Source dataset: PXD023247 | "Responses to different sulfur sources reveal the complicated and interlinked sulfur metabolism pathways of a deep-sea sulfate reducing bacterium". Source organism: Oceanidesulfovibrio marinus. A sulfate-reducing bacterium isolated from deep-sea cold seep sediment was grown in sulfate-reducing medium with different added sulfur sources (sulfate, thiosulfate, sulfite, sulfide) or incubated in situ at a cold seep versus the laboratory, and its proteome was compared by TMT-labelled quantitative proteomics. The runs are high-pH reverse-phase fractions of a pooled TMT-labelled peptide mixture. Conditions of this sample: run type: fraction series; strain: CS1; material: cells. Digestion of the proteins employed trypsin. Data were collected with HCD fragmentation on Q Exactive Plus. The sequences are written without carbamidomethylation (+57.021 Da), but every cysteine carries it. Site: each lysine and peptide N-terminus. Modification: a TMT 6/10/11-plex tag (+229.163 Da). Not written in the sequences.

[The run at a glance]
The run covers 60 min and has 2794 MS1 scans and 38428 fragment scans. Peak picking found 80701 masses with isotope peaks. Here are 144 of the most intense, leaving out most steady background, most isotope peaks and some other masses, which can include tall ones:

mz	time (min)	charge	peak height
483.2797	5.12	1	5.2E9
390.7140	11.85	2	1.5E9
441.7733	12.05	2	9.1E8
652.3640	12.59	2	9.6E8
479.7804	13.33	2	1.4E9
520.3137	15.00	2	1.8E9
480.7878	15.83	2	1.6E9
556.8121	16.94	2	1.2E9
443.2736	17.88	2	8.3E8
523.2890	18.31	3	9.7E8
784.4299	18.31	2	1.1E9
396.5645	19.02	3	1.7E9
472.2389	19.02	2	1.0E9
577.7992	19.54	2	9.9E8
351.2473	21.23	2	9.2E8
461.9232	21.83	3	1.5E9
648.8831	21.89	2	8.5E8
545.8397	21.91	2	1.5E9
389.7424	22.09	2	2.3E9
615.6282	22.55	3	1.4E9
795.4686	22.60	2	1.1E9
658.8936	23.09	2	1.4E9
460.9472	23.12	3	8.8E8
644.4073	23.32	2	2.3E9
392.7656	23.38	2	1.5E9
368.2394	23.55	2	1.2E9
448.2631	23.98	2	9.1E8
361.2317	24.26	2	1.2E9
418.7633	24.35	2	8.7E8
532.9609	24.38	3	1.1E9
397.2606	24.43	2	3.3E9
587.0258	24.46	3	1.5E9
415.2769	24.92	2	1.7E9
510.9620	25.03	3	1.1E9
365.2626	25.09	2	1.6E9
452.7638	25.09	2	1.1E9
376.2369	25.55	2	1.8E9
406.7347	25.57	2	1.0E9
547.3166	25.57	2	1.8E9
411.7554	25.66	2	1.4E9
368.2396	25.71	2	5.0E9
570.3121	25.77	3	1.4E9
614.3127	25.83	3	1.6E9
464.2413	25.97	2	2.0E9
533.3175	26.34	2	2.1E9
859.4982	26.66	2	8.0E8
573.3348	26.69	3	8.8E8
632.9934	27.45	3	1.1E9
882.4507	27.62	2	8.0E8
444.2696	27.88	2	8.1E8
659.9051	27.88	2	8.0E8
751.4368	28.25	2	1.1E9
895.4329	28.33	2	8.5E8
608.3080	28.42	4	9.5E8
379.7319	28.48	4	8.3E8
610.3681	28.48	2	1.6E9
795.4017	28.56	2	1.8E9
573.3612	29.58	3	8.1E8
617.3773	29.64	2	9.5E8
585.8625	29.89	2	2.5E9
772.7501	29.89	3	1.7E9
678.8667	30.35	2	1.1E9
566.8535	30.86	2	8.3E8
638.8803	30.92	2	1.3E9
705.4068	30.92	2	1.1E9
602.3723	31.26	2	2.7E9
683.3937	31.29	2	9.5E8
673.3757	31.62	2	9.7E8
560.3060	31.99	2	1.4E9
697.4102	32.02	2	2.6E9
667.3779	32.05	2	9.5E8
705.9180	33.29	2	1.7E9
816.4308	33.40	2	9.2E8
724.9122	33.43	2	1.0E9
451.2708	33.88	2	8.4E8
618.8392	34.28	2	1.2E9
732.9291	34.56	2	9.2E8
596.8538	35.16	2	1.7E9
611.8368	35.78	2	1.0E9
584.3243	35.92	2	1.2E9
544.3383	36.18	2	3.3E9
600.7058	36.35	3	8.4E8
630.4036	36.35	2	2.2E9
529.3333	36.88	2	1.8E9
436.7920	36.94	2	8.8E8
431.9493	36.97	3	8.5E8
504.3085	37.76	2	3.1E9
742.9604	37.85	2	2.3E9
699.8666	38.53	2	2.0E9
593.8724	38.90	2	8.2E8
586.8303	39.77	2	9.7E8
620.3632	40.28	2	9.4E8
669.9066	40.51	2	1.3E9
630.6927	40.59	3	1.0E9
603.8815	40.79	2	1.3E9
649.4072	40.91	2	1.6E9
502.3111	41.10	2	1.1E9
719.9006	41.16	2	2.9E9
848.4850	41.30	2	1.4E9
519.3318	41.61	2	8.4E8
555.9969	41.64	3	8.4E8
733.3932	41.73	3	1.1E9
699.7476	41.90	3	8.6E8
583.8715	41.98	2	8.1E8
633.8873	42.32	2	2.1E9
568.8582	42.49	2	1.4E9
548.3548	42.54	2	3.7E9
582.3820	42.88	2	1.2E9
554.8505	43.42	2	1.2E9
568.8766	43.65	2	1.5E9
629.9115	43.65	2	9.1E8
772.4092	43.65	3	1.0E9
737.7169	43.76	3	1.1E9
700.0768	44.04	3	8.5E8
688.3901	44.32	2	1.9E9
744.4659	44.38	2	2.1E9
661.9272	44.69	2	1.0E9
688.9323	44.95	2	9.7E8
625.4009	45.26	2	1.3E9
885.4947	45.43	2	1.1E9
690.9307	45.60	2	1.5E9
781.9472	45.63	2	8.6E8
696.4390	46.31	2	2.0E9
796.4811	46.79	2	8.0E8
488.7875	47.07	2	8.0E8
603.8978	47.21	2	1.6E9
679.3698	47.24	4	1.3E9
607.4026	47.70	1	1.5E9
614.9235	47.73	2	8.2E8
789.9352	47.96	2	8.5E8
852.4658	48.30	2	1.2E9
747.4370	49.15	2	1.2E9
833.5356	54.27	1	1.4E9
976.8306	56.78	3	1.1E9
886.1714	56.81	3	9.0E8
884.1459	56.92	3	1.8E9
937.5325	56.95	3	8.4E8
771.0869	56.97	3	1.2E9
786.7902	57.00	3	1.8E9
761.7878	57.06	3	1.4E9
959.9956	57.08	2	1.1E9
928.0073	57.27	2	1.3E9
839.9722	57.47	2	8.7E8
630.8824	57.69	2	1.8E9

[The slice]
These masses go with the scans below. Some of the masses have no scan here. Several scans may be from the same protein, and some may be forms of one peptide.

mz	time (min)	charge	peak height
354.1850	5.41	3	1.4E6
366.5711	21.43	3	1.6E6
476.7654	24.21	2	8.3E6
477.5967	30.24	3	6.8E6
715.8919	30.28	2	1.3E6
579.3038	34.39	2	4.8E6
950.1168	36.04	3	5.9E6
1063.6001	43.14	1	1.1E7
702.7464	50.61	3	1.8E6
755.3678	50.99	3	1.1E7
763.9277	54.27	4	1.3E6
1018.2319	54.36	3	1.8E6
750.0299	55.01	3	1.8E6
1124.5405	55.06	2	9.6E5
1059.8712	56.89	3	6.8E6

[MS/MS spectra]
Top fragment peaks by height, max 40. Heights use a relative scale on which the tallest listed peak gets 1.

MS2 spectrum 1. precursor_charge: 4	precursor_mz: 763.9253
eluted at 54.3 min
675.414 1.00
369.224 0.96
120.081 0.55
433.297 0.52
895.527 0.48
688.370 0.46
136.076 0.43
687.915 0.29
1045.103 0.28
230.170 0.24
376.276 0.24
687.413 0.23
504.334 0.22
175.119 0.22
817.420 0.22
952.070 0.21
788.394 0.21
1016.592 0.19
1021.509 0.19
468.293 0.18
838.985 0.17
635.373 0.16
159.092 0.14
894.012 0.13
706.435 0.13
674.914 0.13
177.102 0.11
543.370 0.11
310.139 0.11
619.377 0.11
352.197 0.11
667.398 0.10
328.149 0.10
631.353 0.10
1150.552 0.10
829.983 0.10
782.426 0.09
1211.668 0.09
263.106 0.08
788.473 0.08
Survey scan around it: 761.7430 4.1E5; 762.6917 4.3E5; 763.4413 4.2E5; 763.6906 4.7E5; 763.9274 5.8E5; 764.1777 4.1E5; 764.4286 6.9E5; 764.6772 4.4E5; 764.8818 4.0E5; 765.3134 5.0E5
Interpretation: SILYASQKPETLLEGFEGYVPPR
Confidence: 99%
Source protein: Cytokinin riboside 5'-monophosphate phosphoribohydrolase (DQK91_21120, A0A6P1ZAV2)
Fragment annotation:
675.414	b8++
369.224	y3
120.081	immonium F
895.527	b12++
136.076	immonium Y
1045.103	b15++
230.170	cleaved tag
175.119	y1
817.420	y7
952.070	b13++
1016.592	b14++
1021.509	y9
468.293	y4
838.985	b11++
706.435	b4
543.370	b3
310.139	PET-H2O internal
352.197	y3-NH3
328.149	PET internal
631.353	y5
1150.552	y10
829.983	b11-H2O++
1211.668	b18++

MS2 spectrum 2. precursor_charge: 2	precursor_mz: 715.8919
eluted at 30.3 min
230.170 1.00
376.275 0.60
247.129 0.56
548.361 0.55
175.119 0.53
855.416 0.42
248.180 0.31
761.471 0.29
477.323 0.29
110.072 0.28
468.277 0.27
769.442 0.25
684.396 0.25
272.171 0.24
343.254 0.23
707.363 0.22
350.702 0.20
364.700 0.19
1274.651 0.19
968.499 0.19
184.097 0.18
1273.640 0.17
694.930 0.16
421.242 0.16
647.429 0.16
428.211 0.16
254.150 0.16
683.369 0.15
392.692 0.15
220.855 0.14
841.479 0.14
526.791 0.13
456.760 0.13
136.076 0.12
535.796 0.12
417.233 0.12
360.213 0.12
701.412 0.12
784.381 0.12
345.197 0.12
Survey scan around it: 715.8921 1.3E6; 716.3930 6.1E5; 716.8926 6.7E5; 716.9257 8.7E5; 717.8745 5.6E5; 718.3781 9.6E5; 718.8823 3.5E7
Interpretation: LVEAWHAGYR
Confidence: 25%
Source protein: Alpha-2-macroglobulin family protein (E8L03_03960, A0ABX6NE97), if the peptide is right
Fragment annotation:
230.170	cleaved tag
175.119	y1
110.072	immonium H
343.254	b1
707.363	p-NH3++
136.076	immonium Y

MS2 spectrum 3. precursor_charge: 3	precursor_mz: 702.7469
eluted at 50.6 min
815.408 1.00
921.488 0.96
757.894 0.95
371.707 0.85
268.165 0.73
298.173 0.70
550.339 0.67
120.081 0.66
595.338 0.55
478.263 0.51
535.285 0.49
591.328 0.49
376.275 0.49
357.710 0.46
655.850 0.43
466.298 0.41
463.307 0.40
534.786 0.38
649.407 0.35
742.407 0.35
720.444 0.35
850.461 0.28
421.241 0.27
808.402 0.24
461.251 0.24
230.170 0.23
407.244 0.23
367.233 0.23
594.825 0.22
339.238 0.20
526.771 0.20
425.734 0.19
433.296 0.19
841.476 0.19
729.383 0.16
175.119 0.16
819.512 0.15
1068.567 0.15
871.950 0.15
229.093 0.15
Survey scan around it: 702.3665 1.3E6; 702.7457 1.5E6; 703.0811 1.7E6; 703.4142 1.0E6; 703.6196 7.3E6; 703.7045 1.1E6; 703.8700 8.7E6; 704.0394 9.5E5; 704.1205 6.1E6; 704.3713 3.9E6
Interpretation: GVN[Deamidated]SGYIPLGVVAVSSK
Confidence: 90%
Source protein: Taurine--pyruvate aminotransferase (DQK91_07535, A0A6P1ZJ40)
Fragment annotation:
921.488	b7
268.165	PLG internal
550.339	y3
376.275	y1
466.298	PLGVV internal
463.307	y2
649.407	y4
720.444	y5
808.402	b6
230.170	cleaved tag
367.233	PLGV internal
819.512	y6

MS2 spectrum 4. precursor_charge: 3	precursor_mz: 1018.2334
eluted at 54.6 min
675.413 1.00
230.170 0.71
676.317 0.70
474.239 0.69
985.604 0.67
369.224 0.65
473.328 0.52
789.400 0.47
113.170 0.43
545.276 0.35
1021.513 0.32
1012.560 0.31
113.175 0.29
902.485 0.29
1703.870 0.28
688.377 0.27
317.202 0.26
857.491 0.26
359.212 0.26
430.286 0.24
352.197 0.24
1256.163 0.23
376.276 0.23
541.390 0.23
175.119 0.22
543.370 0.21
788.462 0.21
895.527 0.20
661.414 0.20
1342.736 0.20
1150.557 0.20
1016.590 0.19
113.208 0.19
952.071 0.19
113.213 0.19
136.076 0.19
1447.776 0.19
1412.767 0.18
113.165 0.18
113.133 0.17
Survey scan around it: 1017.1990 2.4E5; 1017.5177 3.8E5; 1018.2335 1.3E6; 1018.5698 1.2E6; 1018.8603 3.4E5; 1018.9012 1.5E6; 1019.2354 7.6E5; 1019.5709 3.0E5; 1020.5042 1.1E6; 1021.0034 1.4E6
Same neutral mass as scan 1, in a different charge state and at about the same time. Shared peaks include that scan's b8++, b12++, b13++, b14++, y1, y3, y9 and y10.
Interpretation: SILYASQKPETLLEGFEGYVPPR
Confidence: 99%
Source protein: Cytokinin riboside 5'-monophosphate phosphoribohydrolase (DQK91_21120, A0A6P1ZAV2)
Fragment annotation:
675.413	b8++
230.170	cleaved tag
474.239	y8-NH3++
369.224	y3
1021.513	y9
1012.560	p-NH3+++
1703.870	y15
688.377	y6
317.202	b1
430.286	b2
352.197	y3-NH3
175.119	y1
543.370	b3
788.462	b10++
895.527	b12++
1342.736	b20++
1150.557	y10
1016.590	b14++
952.071	b13++
136.076	immonium Y

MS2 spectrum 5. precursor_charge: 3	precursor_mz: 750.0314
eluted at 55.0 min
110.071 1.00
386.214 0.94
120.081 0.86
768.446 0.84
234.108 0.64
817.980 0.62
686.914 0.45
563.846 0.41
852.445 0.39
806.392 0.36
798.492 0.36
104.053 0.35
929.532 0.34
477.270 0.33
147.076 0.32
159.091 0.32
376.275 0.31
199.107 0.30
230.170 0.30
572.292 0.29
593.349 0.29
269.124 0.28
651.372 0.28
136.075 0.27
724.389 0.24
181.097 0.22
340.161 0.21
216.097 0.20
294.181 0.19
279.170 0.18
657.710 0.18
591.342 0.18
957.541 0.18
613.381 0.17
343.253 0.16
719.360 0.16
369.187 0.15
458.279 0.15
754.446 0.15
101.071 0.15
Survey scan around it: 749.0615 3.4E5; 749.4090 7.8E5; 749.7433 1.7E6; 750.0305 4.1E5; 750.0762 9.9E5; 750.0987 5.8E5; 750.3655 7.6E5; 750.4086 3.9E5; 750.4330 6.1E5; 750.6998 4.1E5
Interpretation: LYSMQVDDGGFSFWPGGR
Confidence: 90%
Source protein: Alpha-2-macroglobulin family protein (E8L03_03960, A0ABX6NE97)
Fragment annotation:
386.214	y4
120.081	immonium F
852.445	b5
806.392	y7
104.053	immonium M
159.091	immonium W
230.170	cleaved tag
572.292	y5
593.349	b3
136.075	immonium Y
724.389	b4
343.253	b1
719.360	y6
369.187	y4-NH3
101.071	immonium Q

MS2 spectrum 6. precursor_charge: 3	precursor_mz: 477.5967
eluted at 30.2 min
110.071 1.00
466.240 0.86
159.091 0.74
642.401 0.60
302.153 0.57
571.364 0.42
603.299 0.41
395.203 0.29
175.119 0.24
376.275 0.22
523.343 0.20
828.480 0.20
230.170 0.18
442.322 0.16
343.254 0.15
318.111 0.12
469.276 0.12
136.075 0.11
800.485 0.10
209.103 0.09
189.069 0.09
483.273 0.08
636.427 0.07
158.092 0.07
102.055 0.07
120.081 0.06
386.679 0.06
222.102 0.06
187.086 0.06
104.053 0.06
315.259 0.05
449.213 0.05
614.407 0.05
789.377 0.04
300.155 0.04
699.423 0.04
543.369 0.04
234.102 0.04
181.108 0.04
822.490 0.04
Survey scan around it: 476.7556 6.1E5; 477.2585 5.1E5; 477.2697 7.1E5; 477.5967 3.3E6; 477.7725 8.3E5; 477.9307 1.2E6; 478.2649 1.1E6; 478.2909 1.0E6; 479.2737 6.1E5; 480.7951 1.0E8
Interpretation: LVEAWHAGYR
Confidence: 99%
Source protein: Alpha-2-macroglobulin family protein (E8L03_03960, A0ABX6NE97)
Fragment annotation:
110.071	immonium H
466.240	y4
159.091	immonium W
642.401	b4
302.153	y5++
571.364	b3
603.299	y5
395.203	y3
175.119	y1
828.480	b5
230.170	cleaved tag
442.322	b2
343.254	b1
136.075	immonium Y
800.485	a5
209.103	HA internal
483.273	b6++
158.092	y1-NH3
102.055	immonium E
386.679	y6-NH3++
315.259	a1
449.213	y4-NH3
614.407	a4
789.377	y6
300.155	VEA internal
543.369	a3
181.108	HA-CO internal

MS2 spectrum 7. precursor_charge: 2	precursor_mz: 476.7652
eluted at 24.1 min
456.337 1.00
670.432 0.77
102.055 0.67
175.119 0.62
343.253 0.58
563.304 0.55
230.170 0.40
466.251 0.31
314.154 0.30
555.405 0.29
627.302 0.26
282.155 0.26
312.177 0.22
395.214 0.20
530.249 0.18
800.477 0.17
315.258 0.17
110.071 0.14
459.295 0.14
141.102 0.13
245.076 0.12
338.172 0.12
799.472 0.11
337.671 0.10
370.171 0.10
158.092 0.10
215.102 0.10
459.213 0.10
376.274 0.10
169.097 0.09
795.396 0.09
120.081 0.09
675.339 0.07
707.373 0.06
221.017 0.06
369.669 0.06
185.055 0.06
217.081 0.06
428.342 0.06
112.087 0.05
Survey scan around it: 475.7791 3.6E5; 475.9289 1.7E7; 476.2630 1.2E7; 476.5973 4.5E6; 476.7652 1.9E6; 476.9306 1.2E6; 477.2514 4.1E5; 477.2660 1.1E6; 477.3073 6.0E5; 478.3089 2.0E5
Interpretation: FAMAGAR
Confidence: 55%
Source protein: Glycosyltransferase (E8L03_11000, A0ABX6NFN1), if the peptide is right
Fragment annotation:
175.119	y1
230.170	cleaved tag
158.092	y1-NH3
120.081	immonium F
707.373	b5
112.087	immonium R-NH3
Looks chimeric with: ILVDEPAM[Oxidation]HR (3+), giving y2 312.177, b2 456.337, y3 459.213, y4 530.249, b3 555.405, y5 627.302, b4 670.432, b5 799.472

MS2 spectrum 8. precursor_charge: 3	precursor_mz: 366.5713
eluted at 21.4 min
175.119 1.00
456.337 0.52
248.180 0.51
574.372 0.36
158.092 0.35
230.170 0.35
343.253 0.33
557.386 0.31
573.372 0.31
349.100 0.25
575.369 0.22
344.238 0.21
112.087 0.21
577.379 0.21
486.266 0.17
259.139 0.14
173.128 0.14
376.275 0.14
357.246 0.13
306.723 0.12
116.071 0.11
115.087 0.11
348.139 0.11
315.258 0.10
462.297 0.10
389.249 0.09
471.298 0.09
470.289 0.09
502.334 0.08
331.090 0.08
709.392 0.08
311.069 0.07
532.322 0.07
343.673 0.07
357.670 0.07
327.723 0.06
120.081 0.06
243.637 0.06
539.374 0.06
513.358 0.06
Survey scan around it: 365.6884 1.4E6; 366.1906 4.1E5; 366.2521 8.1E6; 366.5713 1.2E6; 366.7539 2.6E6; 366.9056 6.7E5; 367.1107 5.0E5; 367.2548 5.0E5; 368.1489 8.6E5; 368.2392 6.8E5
Interpretation: LLRPVDR
Confidence: 90%
Source protein: AlgX/AlgJ SGNH hydrolase-like domain-containing protein (DQK91_00725, A0A6P1ZL26)
Fragment annotation:
175.119	y1
456.337	b2
158.092	y1-NH3
230.170	cleaved tag
343.253	b1
112.087	immonium R-NH3
486.266	y4
306.723	b3++
315.258	a1
462.297	b6++
243.637	y4++

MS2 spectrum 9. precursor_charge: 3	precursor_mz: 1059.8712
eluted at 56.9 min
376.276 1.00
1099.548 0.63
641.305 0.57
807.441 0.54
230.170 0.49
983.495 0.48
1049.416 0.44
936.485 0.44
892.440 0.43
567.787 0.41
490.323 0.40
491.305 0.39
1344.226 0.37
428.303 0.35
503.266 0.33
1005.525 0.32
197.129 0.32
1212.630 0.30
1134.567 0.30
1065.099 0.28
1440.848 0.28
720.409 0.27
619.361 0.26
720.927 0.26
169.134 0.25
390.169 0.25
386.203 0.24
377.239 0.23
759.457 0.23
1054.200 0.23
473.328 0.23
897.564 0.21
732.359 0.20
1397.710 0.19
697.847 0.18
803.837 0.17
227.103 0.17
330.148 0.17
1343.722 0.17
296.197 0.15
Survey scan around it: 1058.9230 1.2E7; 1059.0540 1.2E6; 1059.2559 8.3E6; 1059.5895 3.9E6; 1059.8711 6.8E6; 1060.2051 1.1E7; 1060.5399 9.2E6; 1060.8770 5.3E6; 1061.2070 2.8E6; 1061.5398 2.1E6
Interpretation: QSAM[Oxidation]TQLEM[Oxidation]LSVSLNALYESTQDK
Confidence: 99%
Source protein: HAMP domain-containing protein (E8L03_19785, A0ABX6NLB8)
Fragment annotation:
376.276	y1
1099.548	y7
807.441	y5
230.170	cleaved tag
936.485	y6
892.440	b6
491.305	y2
1005.525	b7
1212.630	y8
1134.567	b8
720.409	y4
619.361	y3
390.169	LEM[Oxidation] internal
386.203	SLNA internal
1054.200	p-NH3+++
1397.710	y10

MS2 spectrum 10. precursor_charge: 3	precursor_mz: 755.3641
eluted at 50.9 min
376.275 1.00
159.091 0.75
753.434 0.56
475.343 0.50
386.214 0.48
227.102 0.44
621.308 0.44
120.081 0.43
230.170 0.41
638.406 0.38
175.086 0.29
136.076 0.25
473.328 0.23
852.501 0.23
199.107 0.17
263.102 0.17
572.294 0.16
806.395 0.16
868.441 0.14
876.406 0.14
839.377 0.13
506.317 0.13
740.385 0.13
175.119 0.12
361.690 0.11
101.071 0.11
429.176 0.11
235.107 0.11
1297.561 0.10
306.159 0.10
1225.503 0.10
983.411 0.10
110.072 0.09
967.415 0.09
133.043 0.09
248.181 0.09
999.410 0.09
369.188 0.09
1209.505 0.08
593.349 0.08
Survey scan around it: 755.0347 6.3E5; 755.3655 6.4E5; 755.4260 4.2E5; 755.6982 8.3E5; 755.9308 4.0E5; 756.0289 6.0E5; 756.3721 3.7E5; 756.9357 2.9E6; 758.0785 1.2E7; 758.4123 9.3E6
Against scan 5, the neutral mass is about 16.00 Da heavier. Shared peaks include that scan's b3, y4, y5 and y7. Shifted by that mass: that scan's b4 to 740.385, b5 to 868.441.
Interpretation: LYSM[Oxidation]QVDDGGFSFWPGGR
Confidence: 99%
Source protein: Alpha-2-macroglobulin family protein (E8L03_03960, A0ABX6NE97)
Fragment annotation:
159.091	immonium W
386.214	y4
120.081	immonium F
230.170	cleaved tag
136.076	immonium Y
572.294	y5
806.395	y7
868.441	b5
506.317	b2
740.385	b4
175.119	y1
101.071	immonium Q
1297.561	y12
369.188	y4-NH3
593.349	b3

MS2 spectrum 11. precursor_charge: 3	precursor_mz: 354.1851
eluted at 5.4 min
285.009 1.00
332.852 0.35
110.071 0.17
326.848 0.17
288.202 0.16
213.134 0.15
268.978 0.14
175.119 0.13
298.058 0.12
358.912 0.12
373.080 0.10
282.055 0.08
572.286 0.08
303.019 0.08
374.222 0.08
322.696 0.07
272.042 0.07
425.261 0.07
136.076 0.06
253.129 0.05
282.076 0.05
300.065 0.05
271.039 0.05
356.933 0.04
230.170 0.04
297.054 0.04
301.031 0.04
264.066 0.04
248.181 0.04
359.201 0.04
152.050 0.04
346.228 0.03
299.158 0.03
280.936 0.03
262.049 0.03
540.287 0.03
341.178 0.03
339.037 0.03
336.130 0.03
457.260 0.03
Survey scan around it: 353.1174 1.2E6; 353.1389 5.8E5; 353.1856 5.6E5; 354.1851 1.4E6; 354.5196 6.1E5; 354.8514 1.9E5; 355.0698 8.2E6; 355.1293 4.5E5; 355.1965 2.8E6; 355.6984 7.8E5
Interpretation: GSM[Oxidation]DHIR
Confidence: 99%
Source protein: Alpha-2-macroglobulin family protein (E8L03_03960, A0ABX6NE97)
Fragment annotation:
332.852	p-CH4SO+++
110.071	immonium H
288.202	y2
213.134	y3++
175.119	y1
572.286	b4-CH4SO
374.222	b2
425.261	y3
230.170	cleaved tag
346.228	a2
540.287	y4
457.260	b3-CH4SO

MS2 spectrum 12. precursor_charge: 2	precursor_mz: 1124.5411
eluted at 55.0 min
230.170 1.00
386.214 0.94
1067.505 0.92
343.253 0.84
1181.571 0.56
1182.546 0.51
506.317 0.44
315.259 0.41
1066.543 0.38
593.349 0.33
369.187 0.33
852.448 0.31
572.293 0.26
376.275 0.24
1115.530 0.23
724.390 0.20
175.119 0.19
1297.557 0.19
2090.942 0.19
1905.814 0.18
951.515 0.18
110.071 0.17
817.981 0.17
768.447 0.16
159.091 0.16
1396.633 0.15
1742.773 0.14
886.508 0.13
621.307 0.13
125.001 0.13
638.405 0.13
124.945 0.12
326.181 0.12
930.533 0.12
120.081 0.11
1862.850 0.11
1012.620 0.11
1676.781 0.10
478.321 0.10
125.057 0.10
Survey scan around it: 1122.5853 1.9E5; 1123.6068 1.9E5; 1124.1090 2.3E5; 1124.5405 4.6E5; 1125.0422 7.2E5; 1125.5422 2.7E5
The same neutral mass as scan 5, in a different charge state and at about the same time. Shared peaks include scan 5's b1, b3, b4, b5, y4 and y5.
Interpretation: LYSMQVDDGGFSFWPGGR
Confidence: 99%
Source protein: Alpha-2-macroglobulin family protein (E8L03_03960, A0ABX6NE97)
Fragment annotation:
230.170	cleaved tag
386.214	y4
1067.505	y10
343.253	b1
1181.571	b8
506.317	b2
315.259	a1
1066.543	b7
593.349	b3
369.187	y4-NH3
852.448	b5
572.293	y5
1115.530	p-H2O++
724.390	b4
175.119	y1
1297.557	y12
1905.814	y17
951.515	b6
159.091	immonium W
1396.633	y13
120.081	immonium F
1862.850	b14
1676.781	b13
478.321	a2

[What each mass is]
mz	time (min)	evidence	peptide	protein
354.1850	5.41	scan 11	GSM[Oxidation]DHIR	Alpha-2-macroglobulin family protein (A0ABX6NE97)
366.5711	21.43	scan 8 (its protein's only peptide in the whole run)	LLRPVDR	AlgX/AlgJ SGNH hydrolase-like domain-containing protein (A0A6P1ZL26) (rests on one peptide)
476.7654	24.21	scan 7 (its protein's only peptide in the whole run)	FAMAGAR (uncertain)	Glycosyltransferase (A0ABX6NFN1), if the peptide is right (rests on one peptide)
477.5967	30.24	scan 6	LVEAWHAGYR	Alpha-2-macroglobulin family protein (A0ABX6NE97)
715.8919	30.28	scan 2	LVEAWHAGYR (only a guess)	Alpha-2-macroglobulin family protein (A0ABX6NE97), if the peptide is right
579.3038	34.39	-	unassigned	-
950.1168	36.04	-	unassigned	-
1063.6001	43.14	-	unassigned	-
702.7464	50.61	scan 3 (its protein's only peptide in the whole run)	GVN[Deamidated]SGYIPLGVVAVSSK	Taurine--pyruvate aminotransferase (A0A6P1ZJ40) (rests on one peptide)
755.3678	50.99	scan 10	LYSM[Oxidation]QVDDGGFSFWPGGR	Alpha-2-macroglobulin family protein (A0ABX6NE97)
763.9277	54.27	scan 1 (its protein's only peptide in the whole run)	SILYASQKPETLLEGFEGYVPPR	Cytokinin riboside 5'-monophosphate phosphoribohydrolase (A0A6P1ZAV2) (rests on one peptide)
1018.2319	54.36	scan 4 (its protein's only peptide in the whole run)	SILYASQKPETLLEGFEGYVPPR	Cytokinin riboside 5'-monophosphate phosphoribohydrolase (A0A6P1ZAV2) (rests on one peptide)
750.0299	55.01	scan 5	LYSMQVDDGGFSFWPGGR	Alpha-2-macroglobulin family protein (A0ABX6NE97)
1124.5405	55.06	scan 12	LYSMQVDDGGFSFWPGGR	Alpha-2-macroglobulin family protein (A0ABX6NE97)
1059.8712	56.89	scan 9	QSAM[Oxidation]TQLEM[Oxidation]LSVSLNALYESTQDK	HAMP domain-containing protein (A0ABX6NLB8)

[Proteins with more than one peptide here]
- Scans 5, 6, 10, 11 and 12: 3 peptides of Alpha-2-macroglobulin family protein (E8L03_03960, A0ABX6NE97). These scans cover residues 1412-1429, 1443-1452 and 1499-1505 of its 1882 residues. Scan 2 may belong here too.